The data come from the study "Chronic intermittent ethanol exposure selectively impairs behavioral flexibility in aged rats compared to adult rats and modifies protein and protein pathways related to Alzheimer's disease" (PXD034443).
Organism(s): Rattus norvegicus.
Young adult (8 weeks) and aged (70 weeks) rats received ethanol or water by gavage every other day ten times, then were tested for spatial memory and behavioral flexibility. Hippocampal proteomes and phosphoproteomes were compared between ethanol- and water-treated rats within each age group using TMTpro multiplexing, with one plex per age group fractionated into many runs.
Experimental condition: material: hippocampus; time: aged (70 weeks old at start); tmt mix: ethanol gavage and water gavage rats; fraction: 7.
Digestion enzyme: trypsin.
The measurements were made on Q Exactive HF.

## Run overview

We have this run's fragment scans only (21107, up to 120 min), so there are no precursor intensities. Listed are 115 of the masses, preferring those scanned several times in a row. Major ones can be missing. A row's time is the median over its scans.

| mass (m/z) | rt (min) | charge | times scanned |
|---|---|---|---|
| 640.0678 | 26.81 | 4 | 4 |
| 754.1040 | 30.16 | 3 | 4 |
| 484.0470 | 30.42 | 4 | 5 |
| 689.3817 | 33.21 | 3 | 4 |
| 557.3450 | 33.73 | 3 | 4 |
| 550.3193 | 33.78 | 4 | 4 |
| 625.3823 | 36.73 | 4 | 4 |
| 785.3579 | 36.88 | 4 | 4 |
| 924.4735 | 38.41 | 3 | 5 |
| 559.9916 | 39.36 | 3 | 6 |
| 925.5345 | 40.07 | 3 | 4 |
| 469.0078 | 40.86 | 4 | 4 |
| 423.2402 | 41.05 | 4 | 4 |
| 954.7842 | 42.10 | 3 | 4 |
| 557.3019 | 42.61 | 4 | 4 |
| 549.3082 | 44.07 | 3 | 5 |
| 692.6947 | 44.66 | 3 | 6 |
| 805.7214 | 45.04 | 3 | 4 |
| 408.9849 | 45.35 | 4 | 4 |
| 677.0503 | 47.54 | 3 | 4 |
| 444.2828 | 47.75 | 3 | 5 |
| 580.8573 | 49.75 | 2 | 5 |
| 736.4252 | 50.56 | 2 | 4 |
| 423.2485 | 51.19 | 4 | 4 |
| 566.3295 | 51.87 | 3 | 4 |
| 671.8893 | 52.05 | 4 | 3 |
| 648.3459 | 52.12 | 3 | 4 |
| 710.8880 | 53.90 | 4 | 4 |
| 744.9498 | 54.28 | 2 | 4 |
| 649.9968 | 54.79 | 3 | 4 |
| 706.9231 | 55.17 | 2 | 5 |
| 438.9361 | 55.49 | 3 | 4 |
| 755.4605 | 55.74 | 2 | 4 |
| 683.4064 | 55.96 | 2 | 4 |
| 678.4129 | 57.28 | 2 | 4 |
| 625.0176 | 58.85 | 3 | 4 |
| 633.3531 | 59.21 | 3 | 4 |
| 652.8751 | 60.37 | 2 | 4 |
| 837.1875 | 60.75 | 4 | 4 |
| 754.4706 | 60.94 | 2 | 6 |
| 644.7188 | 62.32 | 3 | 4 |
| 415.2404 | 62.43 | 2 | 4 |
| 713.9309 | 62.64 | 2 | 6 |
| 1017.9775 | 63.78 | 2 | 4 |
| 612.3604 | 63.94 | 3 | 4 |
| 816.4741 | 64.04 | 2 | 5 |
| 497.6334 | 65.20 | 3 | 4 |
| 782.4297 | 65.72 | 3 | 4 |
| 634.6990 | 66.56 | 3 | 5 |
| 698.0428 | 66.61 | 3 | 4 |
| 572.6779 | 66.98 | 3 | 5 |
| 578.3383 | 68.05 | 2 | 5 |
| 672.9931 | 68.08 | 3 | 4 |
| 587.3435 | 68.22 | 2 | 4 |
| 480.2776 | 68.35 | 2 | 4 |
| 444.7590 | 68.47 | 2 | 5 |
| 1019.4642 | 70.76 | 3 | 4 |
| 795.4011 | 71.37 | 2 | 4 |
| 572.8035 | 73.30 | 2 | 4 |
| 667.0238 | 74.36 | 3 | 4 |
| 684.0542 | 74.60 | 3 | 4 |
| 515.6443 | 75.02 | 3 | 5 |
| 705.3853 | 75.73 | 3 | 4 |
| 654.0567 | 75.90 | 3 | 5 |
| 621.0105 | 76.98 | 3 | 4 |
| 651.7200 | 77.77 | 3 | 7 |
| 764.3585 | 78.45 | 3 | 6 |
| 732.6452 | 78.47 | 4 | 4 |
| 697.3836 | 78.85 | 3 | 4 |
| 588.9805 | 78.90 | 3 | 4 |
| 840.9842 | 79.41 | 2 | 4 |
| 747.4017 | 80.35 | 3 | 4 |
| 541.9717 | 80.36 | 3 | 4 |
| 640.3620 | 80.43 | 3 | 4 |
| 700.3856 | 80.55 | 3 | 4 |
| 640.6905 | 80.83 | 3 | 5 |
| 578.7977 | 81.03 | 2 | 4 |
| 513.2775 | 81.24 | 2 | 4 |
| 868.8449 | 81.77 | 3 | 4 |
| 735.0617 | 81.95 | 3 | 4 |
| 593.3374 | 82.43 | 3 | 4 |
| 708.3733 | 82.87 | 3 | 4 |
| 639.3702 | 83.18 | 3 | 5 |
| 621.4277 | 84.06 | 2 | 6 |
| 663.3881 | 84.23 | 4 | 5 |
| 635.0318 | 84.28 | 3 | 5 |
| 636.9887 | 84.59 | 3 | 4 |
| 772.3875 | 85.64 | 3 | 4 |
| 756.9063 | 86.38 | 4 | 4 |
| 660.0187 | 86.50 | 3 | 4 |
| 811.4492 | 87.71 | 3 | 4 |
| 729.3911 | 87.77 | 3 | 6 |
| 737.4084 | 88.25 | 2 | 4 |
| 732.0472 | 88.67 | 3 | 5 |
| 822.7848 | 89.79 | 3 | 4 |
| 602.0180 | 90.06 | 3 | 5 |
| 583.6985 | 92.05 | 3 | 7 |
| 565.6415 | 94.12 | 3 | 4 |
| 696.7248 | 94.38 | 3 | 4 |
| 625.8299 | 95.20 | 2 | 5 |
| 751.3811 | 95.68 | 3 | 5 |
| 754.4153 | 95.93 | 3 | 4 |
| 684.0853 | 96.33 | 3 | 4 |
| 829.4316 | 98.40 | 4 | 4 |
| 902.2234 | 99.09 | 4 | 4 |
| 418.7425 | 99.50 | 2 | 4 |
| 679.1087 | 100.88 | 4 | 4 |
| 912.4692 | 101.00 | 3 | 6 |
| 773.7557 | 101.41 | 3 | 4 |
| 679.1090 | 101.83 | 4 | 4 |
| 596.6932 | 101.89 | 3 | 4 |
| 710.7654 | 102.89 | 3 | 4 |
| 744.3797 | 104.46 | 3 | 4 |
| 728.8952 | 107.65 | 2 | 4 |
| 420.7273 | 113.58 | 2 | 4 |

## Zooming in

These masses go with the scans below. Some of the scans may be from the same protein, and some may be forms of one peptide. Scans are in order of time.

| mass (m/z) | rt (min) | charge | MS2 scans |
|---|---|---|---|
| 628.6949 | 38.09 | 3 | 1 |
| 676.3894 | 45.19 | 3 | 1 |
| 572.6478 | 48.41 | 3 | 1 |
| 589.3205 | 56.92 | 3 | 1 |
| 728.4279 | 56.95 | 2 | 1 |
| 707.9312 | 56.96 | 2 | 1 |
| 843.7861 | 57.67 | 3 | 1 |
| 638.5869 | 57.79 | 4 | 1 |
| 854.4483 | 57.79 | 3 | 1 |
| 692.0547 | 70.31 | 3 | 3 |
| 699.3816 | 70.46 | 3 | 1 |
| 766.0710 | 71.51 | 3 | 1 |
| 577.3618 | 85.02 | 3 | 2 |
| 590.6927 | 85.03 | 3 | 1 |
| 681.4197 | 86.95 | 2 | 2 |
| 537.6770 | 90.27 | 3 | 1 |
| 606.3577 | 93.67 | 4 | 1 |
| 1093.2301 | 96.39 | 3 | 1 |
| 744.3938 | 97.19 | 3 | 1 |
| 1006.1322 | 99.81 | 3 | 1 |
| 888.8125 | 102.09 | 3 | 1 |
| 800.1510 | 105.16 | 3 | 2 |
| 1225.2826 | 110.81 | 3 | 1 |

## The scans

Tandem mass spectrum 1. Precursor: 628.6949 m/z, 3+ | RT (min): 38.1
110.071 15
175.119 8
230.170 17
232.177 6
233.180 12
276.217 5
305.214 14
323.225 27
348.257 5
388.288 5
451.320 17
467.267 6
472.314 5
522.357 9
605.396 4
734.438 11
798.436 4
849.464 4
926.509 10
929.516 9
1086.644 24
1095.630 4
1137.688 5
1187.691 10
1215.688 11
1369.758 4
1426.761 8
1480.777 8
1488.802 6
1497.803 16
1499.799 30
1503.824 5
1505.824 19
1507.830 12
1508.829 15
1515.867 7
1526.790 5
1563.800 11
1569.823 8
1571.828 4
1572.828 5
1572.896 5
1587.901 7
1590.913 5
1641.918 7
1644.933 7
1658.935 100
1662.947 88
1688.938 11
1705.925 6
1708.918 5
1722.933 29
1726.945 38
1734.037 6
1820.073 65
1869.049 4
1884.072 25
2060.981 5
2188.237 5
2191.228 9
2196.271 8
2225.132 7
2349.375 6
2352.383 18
Candidates:
  (+304.21)-SK(+304.21)FDEM(+15.99)AK(+304.21): highly likely
Assignments: y1 +K(+304.21) at 451.32, y2 +A at 522.36, y4 +EM(+15.99) at 798.44, b4 at 1086.64, b5 +E at 1215.69, y3-CH4SO at 605.40, y4-CH4SO at 734.44, y5-CH4SO at 849.46, b7-CH4SO at 1369.76, a5 at 1187.69, precursor at 1884.07, intact tag at 305.21

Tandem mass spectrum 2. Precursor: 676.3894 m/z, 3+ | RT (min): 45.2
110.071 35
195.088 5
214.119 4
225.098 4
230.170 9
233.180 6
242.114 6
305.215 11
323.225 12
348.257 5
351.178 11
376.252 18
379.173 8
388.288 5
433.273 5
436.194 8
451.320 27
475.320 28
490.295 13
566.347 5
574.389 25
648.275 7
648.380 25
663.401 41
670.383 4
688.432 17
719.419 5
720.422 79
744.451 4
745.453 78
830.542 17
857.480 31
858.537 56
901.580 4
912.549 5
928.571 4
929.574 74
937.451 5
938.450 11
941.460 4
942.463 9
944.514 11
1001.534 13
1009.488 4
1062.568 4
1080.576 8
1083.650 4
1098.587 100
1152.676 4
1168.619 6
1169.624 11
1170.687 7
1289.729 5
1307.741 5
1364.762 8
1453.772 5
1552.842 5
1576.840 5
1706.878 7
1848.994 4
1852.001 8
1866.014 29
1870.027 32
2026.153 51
Candidates:
  (+304.21)-AVVNGLAPGSHGPDK(+304.21): almost certain
Assignments: y1 +K(+304.21) at 451.32, y2 +D at 566.35, y3 +P at 663.40, y4 +G at 720.42, y5 +H at 857.48, y6 +S at 944.51, y7 +G at 1001.53, y8 +P at 1098.59, y9 +A at 1169.62, y12 +NGL at 1453.77, y13 +V at 1552.84, b1 +(+304.21)-A at 376.25, b2 +V at 475.32, b3 +V at 574.39, b4 +N at 688.43, b5 +G at 745.45, b6 +L at 858.54, b7 +A at 929.57, b9 +PG at 1083.65, b10 +S at 1170.69, b11 +H at 1307.74, b12 +G at 1364.76, b14 +PD at 1576.84, y8-H2O at 1080.58, b7-NH3 at 912.55, b10-H2O at 1152.68, b11-H2O at 1289.73, a1 at 348.26, a6 at 830.54, a7 at 901.58, precursor-H2O+++ at 670.38, int HG at 195.09, int VN at 214.12, int SH at 225.10, int PGS at 242.11, int PGSH at 379.17, int PGSHG at 436.19, immonium H at 110.07, intact tag at 305.22

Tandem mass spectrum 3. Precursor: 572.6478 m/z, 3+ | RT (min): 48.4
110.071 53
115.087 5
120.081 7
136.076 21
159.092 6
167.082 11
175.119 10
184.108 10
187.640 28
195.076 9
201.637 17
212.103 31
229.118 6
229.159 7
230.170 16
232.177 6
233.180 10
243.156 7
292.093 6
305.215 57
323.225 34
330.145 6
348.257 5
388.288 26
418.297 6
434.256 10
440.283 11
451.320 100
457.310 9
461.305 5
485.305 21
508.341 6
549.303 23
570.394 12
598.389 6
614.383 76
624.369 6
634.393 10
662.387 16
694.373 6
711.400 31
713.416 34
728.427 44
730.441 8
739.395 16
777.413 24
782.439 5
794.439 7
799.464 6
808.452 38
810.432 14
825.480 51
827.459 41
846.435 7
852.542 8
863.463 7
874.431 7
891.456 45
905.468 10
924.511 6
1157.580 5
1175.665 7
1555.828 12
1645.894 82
Candidates:
  (+304.21)-PM(+15.99)IDNPNYK(+304.21): highly likely
Assignments: y1 +K(+304.21) at 451.32, y2 +Y at 614.38, y3 +N at 728.43, y4 +P at 825.48, b2 +(+304.21)-PM(+15.99) at 549.30, b3 +I at 662.39, b4 +D at 777.41, b5 +N at 891.46, y3-NH3 at 711.40, y4-NH3 at 808.45, b2-CH4SO at 485.31, b3-CH4SO at 598.39, b4-CH4SO at 713.42, b5-CH4SO at 827.46, b5-NH3 at 874.43, b6-CH4SO at 924.51, a3 at 634.39, a5 at 863.46, immonium Y at 136.08, intact tag at 305.22

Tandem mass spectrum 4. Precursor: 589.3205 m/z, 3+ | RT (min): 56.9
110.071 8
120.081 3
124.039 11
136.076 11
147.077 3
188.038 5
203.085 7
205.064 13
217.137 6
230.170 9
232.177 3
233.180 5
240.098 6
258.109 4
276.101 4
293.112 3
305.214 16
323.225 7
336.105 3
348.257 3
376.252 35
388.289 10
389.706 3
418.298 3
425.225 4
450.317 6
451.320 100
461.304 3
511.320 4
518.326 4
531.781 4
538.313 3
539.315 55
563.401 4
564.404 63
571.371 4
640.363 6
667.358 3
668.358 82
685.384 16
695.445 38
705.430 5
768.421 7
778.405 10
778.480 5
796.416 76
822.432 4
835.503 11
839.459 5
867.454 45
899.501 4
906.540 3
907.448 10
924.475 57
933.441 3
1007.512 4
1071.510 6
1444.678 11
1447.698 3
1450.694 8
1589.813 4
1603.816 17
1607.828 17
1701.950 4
Candidates:
  (+304.21)-AYEQAGM(+15.99)MLK(+304.21): almost certain
Assignments: y1 +K(+304.21) at 451.32, y2 +L at 564.40, y3 +M at 695.45, y5 +GM(+15.99) at 899.50, b1 +(+304.21)-A at 376.25, b2 +Y at 539.32, b3 +E at 668.36, b4 +Q at 796.42, b5 +A at 867.45, b6 +G at 924.48, b7 +M(+15.99) at 1071.51, y4-CH4SO at 778.48, y5-CH4SO at 835.50, y6-CH4SO at 906.54, b4-H2O at 778.41, b6-NH3 at 907.45, b7-CH4SO at 1007.51, a1 at 348.26, a2 at 511.32, a3 at 640.36, a4 at 768.42, a5 at 839.46, int GM(+15.99) at 205.06, int EQ-H2O at 240.10, int EQ at 258.11, int AGM(+15.99) at 276.10, int YE at 293.11, int GM(+15.99)M at 336.11, immonium Y at 136.08, intact tag at 305.21

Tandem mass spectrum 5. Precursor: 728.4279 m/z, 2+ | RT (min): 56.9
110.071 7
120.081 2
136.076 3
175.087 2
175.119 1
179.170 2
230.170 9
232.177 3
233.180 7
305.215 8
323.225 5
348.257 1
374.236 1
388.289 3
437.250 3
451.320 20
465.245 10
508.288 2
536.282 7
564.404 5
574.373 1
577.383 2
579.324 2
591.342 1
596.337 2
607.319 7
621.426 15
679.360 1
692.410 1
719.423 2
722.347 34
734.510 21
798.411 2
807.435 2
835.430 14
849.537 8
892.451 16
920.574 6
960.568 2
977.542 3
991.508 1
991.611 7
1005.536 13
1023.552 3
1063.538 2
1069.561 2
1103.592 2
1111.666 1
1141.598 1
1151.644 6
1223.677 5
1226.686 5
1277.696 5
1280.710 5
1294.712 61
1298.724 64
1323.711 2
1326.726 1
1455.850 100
Candidates:
  (+304.21)-C(+57.02)AADLGLK(+304.21): almost certain
Assignments: y1 +K(+304.21) at 451.32, y2 +L at 564.40, y3 +G at 621.43, y4 +L at 734.51, y5 +D at 849.54, y6 +A at 920.57, y7 +A at 991.61, b1 +(+304.21)-C(+57.02) at 465.25, b2 +A at 536.28, b3 +A at 607.32, b4 +D at 722.35, b5 +L at 835.43, b6 +G at 892.45, b7 +L at 1005.54, a1 at 437.25, a2 at 508.29, a3 at 579.32, a5 at 807.44, a7 at 977.54, precursor-H2O++ at 719.42, precursor at 1455.85, intact tag at 305.22

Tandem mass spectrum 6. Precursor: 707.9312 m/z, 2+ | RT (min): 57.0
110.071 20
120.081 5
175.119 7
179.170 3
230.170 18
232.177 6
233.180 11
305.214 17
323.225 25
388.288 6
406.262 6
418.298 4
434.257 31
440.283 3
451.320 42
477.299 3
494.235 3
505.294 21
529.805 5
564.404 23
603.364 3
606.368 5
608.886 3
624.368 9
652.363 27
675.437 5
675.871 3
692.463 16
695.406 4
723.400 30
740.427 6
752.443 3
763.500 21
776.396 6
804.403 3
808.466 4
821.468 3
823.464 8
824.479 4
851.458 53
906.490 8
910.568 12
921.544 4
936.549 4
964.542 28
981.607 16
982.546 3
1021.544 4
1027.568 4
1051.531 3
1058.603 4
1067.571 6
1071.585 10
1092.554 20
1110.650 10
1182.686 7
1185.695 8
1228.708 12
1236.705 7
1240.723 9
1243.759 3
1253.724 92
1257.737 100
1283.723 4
Candidates:
  (+304.21)-EAFAQIK(+304.21): almost certain
Assignments: y1 +K(+304.21) at 451.32, y2 +I at 564.40, y3 +Q at 692.46, y4 +A at 763.50, y5 +F at 910.57, y6 +A at 981.61, b1 +(+304.21)-E at 434.26, b2 +A at 505.29, b3 +F at 652.36, b4 +A at 723.40, b5 +Q at 851.46, b6 +I at 964.54, y3-NH3 at 675.44, a1 at 406.26, a2 at 477.30, a3 at 624.37, a4 at 695.41, a5 at 823.46, a6 at 936.55, immonium F at 120.08, intact tag at 305.21

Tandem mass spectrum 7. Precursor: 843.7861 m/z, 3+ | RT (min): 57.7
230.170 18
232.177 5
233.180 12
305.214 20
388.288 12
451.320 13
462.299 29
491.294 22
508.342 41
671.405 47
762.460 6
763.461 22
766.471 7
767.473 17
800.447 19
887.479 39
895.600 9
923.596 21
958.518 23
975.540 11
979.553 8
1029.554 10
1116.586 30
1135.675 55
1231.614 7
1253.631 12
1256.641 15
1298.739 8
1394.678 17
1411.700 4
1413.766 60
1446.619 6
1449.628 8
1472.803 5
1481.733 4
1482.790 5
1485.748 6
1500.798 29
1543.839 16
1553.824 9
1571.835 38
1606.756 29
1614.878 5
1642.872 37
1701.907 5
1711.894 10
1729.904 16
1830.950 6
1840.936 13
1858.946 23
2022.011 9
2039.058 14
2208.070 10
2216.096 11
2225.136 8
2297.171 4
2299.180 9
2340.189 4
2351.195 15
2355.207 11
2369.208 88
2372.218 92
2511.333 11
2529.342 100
Candidates:
  (+304.21)-WK(+304.21)PDYDSAASEYGK(+304.21): almost certain
Assignments: y1 +K(+304.21) at 451.32, y2 +G at 508.34, y3 +Y at 671.41, y4 +E at 800.45, y5 +S at 887.48, y6 +A at 958.52, y7 +A at 1029.55, y8 +S at 1116.59, y9 +D at 1231.61, y10 +Y at 1394.68, y12 +PD at 1606.76, y13 +K(+304.21) at 2039.06, b1 +(+304.21)-W at 491.29, b2 +K(+304.21) at 923.60, b2++ at 462.30, b4 +PD at 1135.68, b5 +Y at 1298.74, b6 +D at 1413.77, b7 +S at 1500.80, b8 +A at 1571.84, b9 +A at 1642.87, b10 +S at 1729.90, b11 +E at 1858.95, b12 +Y at 2022.01, b7-H2O at 1482.79, b8-H2O at 1553.82, b10-H2O at 1711.89, b11-H2O at 1840.94, a2 at 895.60, a7 at 1472.80, a8 at 1543.84, a9 at 1614.88, a10 at 1701.91, a11 at 1830.95, precursor at 2529.34, intact tag at 305.21

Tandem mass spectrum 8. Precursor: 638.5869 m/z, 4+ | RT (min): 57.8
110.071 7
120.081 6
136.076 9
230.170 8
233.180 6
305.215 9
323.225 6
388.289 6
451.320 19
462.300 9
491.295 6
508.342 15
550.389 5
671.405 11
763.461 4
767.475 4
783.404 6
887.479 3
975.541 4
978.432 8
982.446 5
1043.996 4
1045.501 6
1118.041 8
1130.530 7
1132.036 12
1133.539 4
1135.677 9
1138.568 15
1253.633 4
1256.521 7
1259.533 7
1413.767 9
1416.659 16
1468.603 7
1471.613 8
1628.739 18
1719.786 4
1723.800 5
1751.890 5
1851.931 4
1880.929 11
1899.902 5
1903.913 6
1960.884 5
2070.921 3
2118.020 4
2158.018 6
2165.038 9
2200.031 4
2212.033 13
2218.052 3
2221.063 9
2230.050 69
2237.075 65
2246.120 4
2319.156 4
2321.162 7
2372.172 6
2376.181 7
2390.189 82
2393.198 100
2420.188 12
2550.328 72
Candidates: unknown

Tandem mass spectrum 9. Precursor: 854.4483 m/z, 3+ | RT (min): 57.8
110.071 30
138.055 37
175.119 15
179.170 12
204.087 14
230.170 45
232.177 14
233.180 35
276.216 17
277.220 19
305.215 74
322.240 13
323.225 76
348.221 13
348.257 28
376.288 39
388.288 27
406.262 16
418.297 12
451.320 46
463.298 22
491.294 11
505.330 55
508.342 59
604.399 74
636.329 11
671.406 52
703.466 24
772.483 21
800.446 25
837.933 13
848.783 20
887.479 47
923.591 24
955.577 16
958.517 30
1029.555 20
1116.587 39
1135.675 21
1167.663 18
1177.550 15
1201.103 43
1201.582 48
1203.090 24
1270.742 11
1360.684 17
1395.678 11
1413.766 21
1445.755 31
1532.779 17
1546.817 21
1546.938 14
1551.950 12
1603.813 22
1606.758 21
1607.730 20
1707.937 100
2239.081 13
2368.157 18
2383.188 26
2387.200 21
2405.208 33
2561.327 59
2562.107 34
Against scan 7, this peptide measures about 31.99 Da heavier. Recurring here: scan 7's y2, y3, y4, y5, y6, y7, y8 and y12. Shifted by that mass: that scan's b2 to 955.58, b4 to 1167.66, b6 to 1445.76, b7 to 1532.78, b8 to 1603.81.
Candidates:
  (+304.21)-W(+31.99)K(+304.21)PDYDSAASEYGK(+304.21): about even
Assignments: y1 +K(+304.21) at 451.32, y2 +G at 508.34, y3 +Y at 671.41, y4 +E at 800.45, y5 +S at 887.48, y6 +A at 958.52, y7 +A at 1029.56, y8 +S at 1116.59, y12 at 1606.76, b2 +(+304.21)-W(+31.99)K(+304.21) at 955.58, b4 +PD at 1167.66, b6 +YD at 1445.76, b7 +S at 1532.78, b8 +A at 1603.81, b9++ +A at 837.93, precursor at 2561.33, intact tag at 305.22

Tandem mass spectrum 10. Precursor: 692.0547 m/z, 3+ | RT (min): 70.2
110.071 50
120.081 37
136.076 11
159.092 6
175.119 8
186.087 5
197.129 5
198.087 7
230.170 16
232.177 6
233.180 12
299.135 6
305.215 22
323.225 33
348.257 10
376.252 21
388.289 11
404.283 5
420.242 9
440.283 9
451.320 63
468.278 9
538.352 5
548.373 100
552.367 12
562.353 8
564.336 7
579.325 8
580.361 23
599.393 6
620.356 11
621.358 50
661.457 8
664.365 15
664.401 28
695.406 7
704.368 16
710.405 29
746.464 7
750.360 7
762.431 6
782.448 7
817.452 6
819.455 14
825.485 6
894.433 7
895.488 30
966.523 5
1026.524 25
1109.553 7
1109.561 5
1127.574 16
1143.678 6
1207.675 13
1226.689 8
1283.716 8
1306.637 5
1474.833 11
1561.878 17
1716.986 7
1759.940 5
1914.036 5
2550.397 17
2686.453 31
Candidates:
  (+304.21)-YLEANMTQSALPK(+304.21): almost certain
Assignments: y1 +K(+304.21) at 451.32, y2 +P at 548.37, y3 +L at 661.46, b1 +(+304.21)-Y at 468.28, b3 +LE at 710.41, b5 +AN at 895.49, b6 +M at 1026.52, b7 +T at 1127.57, b7-H2O at 1109.56, a1 at 440.28, immonium Y at 136.08, intact tag at 305.22

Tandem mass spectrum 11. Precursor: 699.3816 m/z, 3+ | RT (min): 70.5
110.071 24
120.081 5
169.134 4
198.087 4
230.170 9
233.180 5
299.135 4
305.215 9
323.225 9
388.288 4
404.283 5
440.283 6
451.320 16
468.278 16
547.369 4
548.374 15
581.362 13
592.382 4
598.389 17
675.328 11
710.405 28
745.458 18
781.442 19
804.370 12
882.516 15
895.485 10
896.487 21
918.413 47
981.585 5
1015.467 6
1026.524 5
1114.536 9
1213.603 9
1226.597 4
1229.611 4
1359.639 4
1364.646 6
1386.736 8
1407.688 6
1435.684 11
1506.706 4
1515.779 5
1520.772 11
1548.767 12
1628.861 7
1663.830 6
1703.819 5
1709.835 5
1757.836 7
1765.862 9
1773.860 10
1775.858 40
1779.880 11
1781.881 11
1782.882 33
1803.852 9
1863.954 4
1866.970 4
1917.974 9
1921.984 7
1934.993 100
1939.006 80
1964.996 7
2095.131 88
Candidates: no confident match

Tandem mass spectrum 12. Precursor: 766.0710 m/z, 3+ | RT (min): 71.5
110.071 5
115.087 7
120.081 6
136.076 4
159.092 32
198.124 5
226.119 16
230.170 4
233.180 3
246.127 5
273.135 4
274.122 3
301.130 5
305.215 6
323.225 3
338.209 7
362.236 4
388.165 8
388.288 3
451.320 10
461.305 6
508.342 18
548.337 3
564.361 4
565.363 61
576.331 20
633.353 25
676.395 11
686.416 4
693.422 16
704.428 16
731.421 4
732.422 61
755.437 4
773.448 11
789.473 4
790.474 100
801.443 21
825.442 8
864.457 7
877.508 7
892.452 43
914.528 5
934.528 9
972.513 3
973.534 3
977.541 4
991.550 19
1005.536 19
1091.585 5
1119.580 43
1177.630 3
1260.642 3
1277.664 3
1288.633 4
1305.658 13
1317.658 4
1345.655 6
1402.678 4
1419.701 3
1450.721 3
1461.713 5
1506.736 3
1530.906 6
Candidates:
  (+304.21)-GVDGVC(+57.02)LNWGGSPQGGK(+304.21): almost certain
Assignments: y1 +K(+304.21) at 451.32, y2 +G at 508.34, y3 +G at 565.36, y4 +Q at 693.42, y5 +P at 790.47, y6 +S at 877.51, y7 +G at 934.53, y8 +G at 991.55, y9 +W at 1177.63, b1 +(+304.21)-G at 362.24, b2 +V at 461.31, b3 +D at 576.33, b4 +G at 633.35, b5 +V at 732.42, b6 +C(+57.02) at 892.45, b7 +L at 1005.54, b8 +N at 1119.58, b9 +W at 1305.66, b11 +GG at 1419.70, b12 +S at 1506.74, y4-NH3 at 676.40, y5-NH3 at 773.45, y8-H2O at 973.53, b9-NH3 at 1288.63, b10-NH3 at 1345.66, b11-NH3 at 1402.68, a3 at 548.34, a5 at 704.43, a6 at 864.46, a7 at 977.54, a8 at 1091.59, a9 at 1277.66, int PQ-CO at 198.12, int PQ at 226.12, int C(+57.02)L-CO at 246.13, int NW-CO at 273.14, int C(+57.02)L at 274.12, int NW at 301.13, int C(+57.02)LN at 388.17, immonium W at 159.09, intact tag at 305.22

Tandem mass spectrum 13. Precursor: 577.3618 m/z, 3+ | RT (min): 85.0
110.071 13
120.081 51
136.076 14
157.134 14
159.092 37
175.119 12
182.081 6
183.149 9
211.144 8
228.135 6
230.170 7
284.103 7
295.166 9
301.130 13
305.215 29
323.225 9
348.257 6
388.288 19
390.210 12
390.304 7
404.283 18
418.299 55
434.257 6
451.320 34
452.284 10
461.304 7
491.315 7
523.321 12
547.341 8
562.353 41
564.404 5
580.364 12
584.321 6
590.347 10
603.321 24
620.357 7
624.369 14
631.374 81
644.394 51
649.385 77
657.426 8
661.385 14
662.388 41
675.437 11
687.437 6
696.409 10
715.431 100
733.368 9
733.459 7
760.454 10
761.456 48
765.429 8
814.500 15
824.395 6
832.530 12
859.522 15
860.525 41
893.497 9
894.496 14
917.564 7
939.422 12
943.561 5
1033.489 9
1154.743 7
Candidates:
  (+304.21)-LPEAVQLIE(-18.01)K(+304.21): highly likely
Assignments: y1 +K(+304.21) at 451.32, y2 +E(-18.01) at 562.35, y3 +I at 675.44, b1 +(+304.21)-L at 418.30, b3 +PE at 644.39, b4 +A at 715.43, b5 +V at 814.50, y3-H2O at 657.43, a1 at 390.30, a4 at 687.44, intact tag at 305.22

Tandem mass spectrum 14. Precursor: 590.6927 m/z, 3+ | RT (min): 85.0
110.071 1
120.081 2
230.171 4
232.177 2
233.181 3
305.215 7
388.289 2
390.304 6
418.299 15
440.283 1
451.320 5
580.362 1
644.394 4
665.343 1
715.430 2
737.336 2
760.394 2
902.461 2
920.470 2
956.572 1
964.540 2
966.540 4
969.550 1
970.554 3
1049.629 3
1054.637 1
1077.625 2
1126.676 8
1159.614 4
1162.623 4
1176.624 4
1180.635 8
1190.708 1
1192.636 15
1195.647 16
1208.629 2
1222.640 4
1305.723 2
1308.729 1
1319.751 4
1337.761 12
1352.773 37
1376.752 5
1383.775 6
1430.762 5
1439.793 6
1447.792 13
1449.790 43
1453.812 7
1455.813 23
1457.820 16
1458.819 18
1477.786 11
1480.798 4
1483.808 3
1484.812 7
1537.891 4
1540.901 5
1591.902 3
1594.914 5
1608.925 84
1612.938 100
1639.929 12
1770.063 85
Candidates: unassigned

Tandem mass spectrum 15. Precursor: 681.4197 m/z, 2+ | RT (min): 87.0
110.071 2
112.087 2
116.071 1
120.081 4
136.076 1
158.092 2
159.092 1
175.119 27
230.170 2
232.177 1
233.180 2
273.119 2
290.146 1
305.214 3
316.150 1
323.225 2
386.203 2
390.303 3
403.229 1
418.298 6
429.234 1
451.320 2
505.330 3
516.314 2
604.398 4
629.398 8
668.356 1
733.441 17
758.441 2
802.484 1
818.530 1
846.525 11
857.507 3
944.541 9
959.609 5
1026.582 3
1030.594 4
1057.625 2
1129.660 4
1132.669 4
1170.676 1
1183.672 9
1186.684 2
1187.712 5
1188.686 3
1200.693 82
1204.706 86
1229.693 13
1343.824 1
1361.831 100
Candidates:
  (+304.21)-LSVEILLDR: almost certain
Assignments: y1 +R at 175.12, y2 +D at 290.15, y3 +L at 403.23, y4 +L at 516.31, y5 +I at 629.40, y6 +E at 758.44, y7 +V at 857.51, y8 +S at 944.54, b1 +(+304.21)-L at 418.30, b2 +S at 505.33, b3 +V at 604.40, b4 +E at 733.44, b5 +I at 846.53, b6 +L at 959.61, b8 +LD at 1187.71, y1-NH3 at 158.09, y2-NH3 at 273.12, y3-NH3 at 386.20, a1 at 390.30, a5 at 818.53, precursor at 1361.83, int SVE at 316.15, int SVEI at 429.23, immonium R-NH3 at 112.09, intact tag at 305.21

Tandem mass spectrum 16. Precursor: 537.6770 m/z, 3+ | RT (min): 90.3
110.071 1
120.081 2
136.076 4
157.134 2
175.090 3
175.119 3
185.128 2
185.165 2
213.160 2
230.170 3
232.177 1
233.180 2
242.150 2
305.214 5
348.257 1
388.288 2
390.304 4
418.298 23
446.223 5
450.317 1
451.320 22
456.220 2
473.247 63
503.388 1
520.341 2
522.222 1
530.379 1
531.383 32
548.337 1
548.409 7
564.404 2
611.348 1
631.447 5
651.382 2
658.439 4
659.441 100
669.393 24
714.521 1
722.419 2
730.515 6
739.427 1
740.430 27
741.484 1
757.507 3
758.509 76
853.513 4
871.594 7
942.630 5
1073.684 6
Candidates:
  (+304.21)-LLQVIAMSK(+304.21): almost certain
Assignments: y1 +K(+304.21) at 451.32, y3 +MS at 669.39, y4 +A at 740.43, y5 +I at 853.51, b1 +(+304.21)-L at 418.30, b2 +L at 531.38, b3 +Q at 659.44, b4 +V at 758.51, b5 +I at 871.59, b6 +A at 942.63, y2-H2O at 520.34, y3-H2O at 651.38, y4-H2O at 722.42, b4-NH3 at 741.48, a1 at 390.30, a2 at 503.39, a3 at 631.45, a4 at 730.52, int IA-CO at 157.13, int IA at 185.13, int VI-CO at 185.17, int VI at 213.16, int LQ at 242.15, intact tag at 305.21

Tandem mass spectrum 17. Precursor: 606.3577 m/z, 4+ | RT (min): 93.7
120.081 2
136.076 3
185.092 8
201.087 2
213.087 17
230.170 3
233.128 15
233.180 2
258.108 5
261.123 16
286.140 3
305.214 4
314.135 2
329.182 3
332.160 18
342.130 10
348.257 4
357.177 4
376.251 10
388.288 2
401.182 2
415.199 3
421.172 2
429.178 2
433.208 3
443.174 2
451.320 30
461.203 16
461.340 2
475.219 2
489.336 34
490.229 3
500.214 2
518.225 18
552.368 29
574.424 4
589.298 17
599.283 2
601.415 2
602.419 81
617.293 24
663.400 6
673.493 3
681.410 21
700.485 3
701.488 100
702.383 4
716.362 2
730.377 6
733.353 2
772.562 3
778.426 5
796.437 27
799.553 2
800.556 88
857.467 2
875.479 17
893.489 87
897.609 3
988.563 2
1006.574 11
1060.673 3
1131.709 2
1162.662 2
Candidates:
  (+304.21)-ALIVVPYAEGVIPDETK(+304.21): almost certain
Assignments: y1 +K(+304.21) at 451.32, y2 +T at 552.37, y3 +E at 681.41, y4 +D at 796.44, y5 +P at 893.49, y6 +I at 1006.57, y8 +GV at 1162.66, b1 +(+304.21)-A at 376.25, b2 +L at 489.34, b3 +I at 602.42, b4 +V at 701.49, b5 +V at 800.56, b6 +P at 897.61, b7 +Y at 1060.67, b8 +A at 1131.71, y3-H2O at 663.40, y4-H2O at 778.43, y5-H2O at 875.48, y6-H2O at 988.56, a1 at 348.26, a2 at 461.34, a3 at 574.42, a4 at 673.49, a5 at 772.56, int PD-CO at 185.09, int AE at 201.09, int PD at 213.09, int PY-CO at 233.13, int AEG at 258.11, int PY at 261.12, int EGV at 286.14, int PYA at 332.16, int PDE at 342.13, int AEGV at 357.18, int YAEG at 421.17, int PDET at 443.17, int PYAE at 461.20, int PYAEG at 518.23, int PYAEGV at 617.29, immonium Y at 136.08, intact tag at 305.21

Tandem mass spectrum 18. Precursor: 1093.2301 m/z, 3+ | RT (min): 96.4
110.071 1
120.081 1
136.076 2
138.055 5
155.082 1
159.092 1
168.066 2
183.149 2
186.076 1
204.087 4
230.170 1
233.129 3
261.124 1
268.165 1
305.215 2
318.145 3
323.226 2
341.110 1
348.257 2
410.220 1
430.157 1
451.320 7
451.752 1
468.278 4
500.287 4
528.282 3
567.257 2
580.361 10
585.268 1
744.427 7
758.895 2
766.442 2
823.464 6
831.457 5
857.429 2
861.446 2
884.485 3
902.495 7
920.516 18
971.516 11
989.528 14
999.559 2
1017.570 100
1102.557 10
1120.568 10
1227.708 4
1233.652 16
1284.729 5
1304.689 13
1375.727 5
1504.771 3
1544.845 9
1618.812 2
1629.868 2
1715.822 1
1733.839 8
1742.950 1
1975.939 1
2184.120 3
Candidates:
  (+304.21)-YLYSASMLAAENDPYGPLPPGWEK(+304.21): almost certain
Assignments: y1 +K(+304.21) at 451.32, y2 +E at 580.36, y3 +W at 766.44, y4 +G at 823.46, y5 +P at 920.52, y6 +P at 1017.57, y8 +PL at 1227.71, y9 +G at 1284.73, y11 +PY at 1544.85, b1 +(+304.21)-Y at 468.28, b3 +LY at 744.43, b4 +S at 831.46, b5 +A at 902.50, b6 +S at 989.53, b7 +M at 1120.57, b8 +L at 1233.65, b9 +A at 1304.69, b10 +A at 1375.73, b11 +E at 1504.77, b12 +N at 1618.81, b13 +D at 1733.84, y5-H2O++ at 451.75, y6-H2O at 999.56, y6-H2O++ at 500.29, b5-H2O at 884.49, b6-H2O at 971.52, b7-H2O at 1102.56, b13-H2O at 1715.82, b15-H2O at 1975.94, int GP at 155.08, int PY-CO at 233.13, int PY at 261.12, int GPL at 268.17, int PYG at 318.15, int AEND at 430.16, int PYGPL at 528.28, int PPGWE at 567.26, immonium Y at 136.08, immonium W at 159.09, intact tag at 305.22

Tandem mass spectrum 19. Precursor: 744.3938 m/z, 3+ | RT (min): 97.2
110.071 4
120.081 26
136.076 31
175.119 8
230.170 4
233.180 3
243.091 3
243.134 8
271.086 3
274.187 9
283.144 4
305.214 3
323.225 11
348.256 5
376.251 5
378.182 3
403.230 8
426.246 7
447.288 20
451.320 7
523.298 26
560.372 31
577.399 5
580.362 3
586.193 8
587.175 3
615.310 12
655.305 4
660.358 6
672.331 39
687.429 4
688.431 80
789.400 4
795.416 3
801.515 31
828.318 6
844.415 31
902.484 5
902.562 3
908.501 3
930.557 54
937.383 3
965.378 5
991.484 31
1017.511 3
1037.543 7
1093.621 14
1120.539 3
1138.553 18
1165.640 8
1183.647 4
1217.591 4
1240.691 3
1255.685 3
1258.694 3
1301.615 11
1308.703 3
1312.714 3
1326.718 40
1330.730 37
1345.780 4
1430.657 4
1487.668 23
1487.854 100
Candidates:
  (+304.21)-AALQLEYFFTAGPDEVR: almost certain
Assignments: y1 +R at 175.12, y2 +V at 274.19, y3 +E at 403.23, y5 +PD at 615.31, y6 +G at 672.33, y8 +TA at 844.42, y9 +F at 991.48, y10 +F at 1138.55, y11 +Y at 1301.62, y12 +E at 1430.66, b1 +(+304.21)-A at 376.25, b2 +A at 447.29, b3 +L at 560.37, b4 +Q at 688.43, b5 +L at 801.52, b6 +E at 930.56, b7 +Y at 1093.62, b8 +F at 1240.69, y6-NH3 at 655.31, y10-H2O at 1120.54, a1 at 348.26, a6 at 902.56, int LE at 243.13, immonium F at 120.08, immonium Y at 136.08, intact tag at 305.21

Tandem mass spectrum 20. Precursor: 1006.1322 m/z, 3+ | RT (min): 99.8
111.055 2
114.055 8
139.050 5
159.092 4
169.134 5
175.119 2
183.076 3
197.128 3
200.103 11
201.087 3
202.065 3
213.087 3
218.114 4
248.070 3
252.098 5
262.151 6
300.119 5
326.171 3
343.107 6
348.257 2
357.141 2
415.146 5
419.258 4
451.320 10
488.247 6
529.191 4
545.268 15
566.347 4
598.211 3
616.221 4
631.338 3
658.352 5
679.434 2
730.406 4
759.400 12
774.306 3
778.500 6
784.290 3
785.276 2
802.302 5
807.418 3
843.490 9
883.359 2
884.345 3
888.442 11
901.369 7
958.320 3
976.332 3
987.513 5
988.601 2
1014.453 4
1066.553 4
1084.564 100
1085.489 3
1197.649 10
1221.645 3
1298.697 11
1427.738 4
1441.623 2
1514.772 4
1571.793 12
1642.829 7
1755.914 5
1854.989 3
Candidates:
  (+42.01)-ASC(+57.02)PDSDNSWVLAGSETLPVETLGPESR: almost certain
Assignments: y1 +R at 175.12, y2 +S at 262.15, y4 +PE at 488.25, y5 +G at 545.27, y6 +L at 658.35, y7 +T at 759.40, y8 +E at 888.44, y9 +V at 987.51, y10 +P at 1084.56, y11 +L at 1197.65, y12 +T at 1298.70, y13 +E at 1427.74, y14 +S at 1514.77, y15 +G at 1571.79, y16 +A at 1642.83, y17 +L at 1755.91, y18 +V at 1854.99, b1 +(+42.01)-A at 114.06, b2 +S at 201.09, b9 at 976.33, y10-H2O at 1066.55, b2-H2O at 183.08, b3-H2O at 343.11, b9-H2O at 958.32, int PV-CO at 169.13, int PV at 197.13, int PD at 213.09, int SC(+57.02) at 248.07, int PDS at 300.12, int PVE at 326.17, int PDSD at 415.15, int PDSDN at 529.19, int PDSDNS at 616.22, immonium W at 159.09

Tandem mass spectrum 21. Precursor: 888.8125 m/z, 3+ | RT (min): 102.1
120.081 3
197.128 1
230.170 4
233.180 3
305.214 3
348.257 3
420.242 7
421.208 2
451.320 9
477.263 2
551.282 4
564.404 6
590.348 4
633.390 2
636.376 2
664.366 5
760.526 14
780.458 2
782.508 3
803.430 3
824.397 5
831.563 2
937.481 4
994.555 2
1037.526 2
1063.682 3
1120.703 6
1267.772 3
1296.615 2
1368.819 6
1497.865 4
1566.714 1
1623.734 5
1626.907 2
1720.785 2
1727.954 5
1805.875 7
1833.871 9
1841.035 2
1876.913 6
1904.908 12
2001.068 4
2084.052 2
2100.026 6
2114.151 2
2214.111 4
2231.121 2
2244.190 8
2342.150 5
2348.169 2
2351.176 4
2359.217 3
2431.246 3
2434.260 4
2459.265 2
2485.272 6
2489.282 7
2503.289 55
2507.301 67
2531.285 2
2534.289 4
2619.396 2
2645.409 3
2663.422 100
Candidates: none found

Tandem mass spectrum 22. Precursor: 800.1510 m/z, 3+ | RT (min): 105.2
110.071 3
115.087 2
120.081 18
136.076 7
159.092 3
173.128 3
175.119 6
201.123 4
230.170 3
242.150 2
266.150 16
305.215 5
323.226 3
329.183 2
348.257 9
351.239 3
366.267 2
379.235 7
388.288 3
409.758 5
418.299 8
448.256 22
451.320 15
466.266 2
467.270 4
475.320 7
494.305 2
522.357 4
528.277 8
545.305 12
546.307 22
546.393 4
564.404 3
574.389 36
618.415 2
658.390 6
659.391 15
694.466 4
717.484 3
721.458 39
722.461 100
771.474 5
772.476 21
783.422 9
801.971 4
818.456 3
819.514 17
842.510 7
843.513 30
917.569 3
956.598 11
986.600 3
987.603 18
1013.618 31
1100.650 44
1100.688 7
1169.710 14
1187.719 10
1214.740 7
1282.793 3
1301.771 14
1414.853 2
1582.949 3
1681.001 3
Candidates:
  (+304.21)-IGVFPPAISISGIALLPSSVR: almost certain
Assignments: y1 +R at 175.12, y4 +SSV at 448.26, y5 +P at 545.31, y6 +L at 658.39, y7 +L at 771.47, y8 +A at 842.51, b1 +(+304.21)-I at 418.30, b2 +G at 475.32, b3 +V at 574.39, b4 +F at 721.46, b7 +PPA at 986.60, y5-NH3 at 528.28, a3 at 546.39, int GIA at 242.15, int PPA at 266.15, int SGIA at 329.18, int PPAI at 379.24, int PPAIS at 466.27, immonium F at 120.08, intact tag at 305.22

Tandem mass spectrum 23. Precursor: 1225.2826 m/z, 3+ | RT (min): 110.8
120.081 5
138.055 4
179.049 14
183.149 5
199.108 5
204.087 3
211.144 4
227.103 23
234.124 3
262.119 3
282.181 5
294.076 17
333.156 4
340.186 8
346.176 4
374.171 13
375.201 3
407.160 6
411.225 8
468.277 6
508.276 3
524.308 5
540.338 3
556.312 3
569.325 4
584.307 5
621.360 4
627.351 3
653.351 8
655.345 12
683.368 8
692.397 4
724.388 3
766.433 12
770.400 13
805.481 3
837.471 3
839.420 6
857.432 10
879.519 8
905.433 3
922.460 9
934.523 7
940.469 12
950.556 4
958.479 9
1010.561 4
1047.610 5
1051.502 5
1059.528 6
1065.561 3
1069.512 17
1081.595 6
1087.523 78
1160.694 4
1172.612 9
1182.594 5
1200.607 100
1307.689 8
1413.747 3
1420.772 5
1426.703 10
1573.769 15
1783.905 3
Candidates:
  (+304.21)-YTNSSTEIPEFPIAPEIALELLMAANFLDC(+57.02): highly likely
Assignments: y1 +C(+57.02) at 179.05, y2 +D at 294.08, y3 +L at 407.16, b1 +(+304.21)-Y at 468.28, b2 +T at 569.33, b3 +N at 683.37, b4 +S at 770.40, b5 +S at 857.43, b6 +T at 958.48, b7 +E at 1087.52, b8 +I at 1200.61, b10 +PE at 1426.70, b11 +F at 1573.77, b13 +PI at 1783.91, b5-H2O at 839.42, b6-H2O at 940.47, b7-H2O at 1069.51, b8-H2O at 1182.59, a7 at 1059.53, a8 at 1172.61, int IP-CO at 183.15, int PE-CO at 199.11, int IP at 211.14, int PE at 227.10, int NF-CO at 234.12, int NF at 262.12, int PIA at 282.18, int ANF at 333.16, int EIP at 340.19, int PEF at 374.17, int NFL at 375.20, int IAPE at 411.23, int PIAPE at 508.28, int PEIAL at 524.31, int PEFPI at 584.31, int PIAPEI at 621.36, int PEIALE at 653.35, int PEFPIA at 655.35, immonium F at 120.08

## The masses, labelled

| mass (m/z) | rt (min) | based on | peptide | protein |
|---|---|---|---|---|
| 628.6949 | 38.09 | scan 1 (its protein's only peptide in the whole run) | (+304.21)-SK(+304.21)FDEM(+15.99)AK(+304.21) | Hmgb3 (rests on one peptide) |
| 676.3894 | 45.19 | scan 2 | (+304.21)-AVVNGLAPGSHGPDK(+304.21) | Sorbs1 |
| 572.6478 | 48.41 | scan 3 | (+304.21)-PM(+15.99)IDNPNYK(+304.21) | Canx |
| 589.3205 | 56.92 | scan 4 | (+304.21)-AYEQAGM(+15.99)MLK(+304.21) | Napg |
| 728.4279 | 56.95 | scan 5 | (+304.21)-C(+57.02)AADLGLK(+304.21) | Hint1 |
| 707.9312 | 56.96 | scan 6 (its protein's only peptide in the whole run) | (+304.21)-EAFAQIK(+304.21) | Sorcs3 (rests on one peptide) |
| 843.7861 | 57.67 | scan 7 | (+304.21)-WK(+304.21)PDYDSAASEYGK(+304.21) | Napg |
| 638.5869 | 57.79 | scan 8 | not assigned | - |
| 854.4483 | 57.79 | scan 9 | (+304.21)-W(+31.99)K(+304.21)PDYDSAASEYGK(+304.21) (uncertain) | Napg, if the peptide is right |
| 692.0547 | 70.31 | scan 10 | (+304.21)-YLEANMTQSALPK(+304.21) | Ola1 |
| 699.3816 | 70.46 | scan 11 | not assigned | - |
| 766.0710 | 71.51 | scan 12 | (+304.21)-GVDGVC(+57.02)LNWGGSPQGGK(+304.21) | Pbxip1 |
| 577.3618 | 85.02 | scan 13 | (+304.21)-LPEAVQLIE(-18.01)K(+304.21) | Napg |
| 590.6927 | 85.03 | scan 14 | not assigned | - |
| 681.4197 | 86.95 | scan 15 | (+304.21)-LSVEILLDR | Pik3r4 |
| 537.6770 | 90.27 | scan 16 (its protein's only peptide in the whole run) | (+304.21)-LLQVIAMSK(+304.21) | Plppr3 (rests on one peptide) |
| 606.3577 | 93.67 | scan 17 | (+304.21)-ALIVVPYAEGVIPDETK(+304.21) | Srsf11 |
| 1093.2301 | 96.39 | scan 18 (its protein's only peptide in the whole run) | (+304.21)-YLYSASMLAAENDPYGPLPPGWEK(+304.21) | Wwp1 (rests on one peptide) |
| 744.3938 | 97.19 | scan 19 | (+304.21)-AALQLEYFFTAGPDEVR | Ola1 |
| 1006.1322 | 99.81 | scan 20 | (+42.01)-ASC(+57.02)PDSDNSWVLAGSETLPVETLGPESR | Pbxip1 |
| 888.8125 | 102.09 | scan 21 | not assigned | - |
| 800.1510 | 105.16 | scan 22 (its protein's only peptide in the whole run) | (+304.21)-IGVFPPAISISGIALLPSSVR | Pitpnc1 (rests on one peptide) |
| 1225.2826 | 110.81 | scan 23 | (+304.21)-YTNSSTEIPEFPIAPEIALELLMAANFLDC(+57.02) | Eloc |

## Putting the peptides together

- Scans 4, 7 and 13: 3 peptides of Gamma-soluble NSF attachment protein (Napg, A6IXL2). These scans cover residues 27-40, 77-86 and 91-100 of its 312 residues. Scan 9 may belong here too.
- Scans 10 and 19: 2 peptides of Obg-like ATPase 1 (Ola1, A0JPJ7). These scans cover residues 282-294 and 301-317 of its 396 residues.
- Scans 12 and 20: 2 peptides of Pre-B-cell leukemia transcription factor-interacting protein 1 (Pbxip1, A2VD12). These scans cover residues 2-29 and 344-360 of its 722 residues.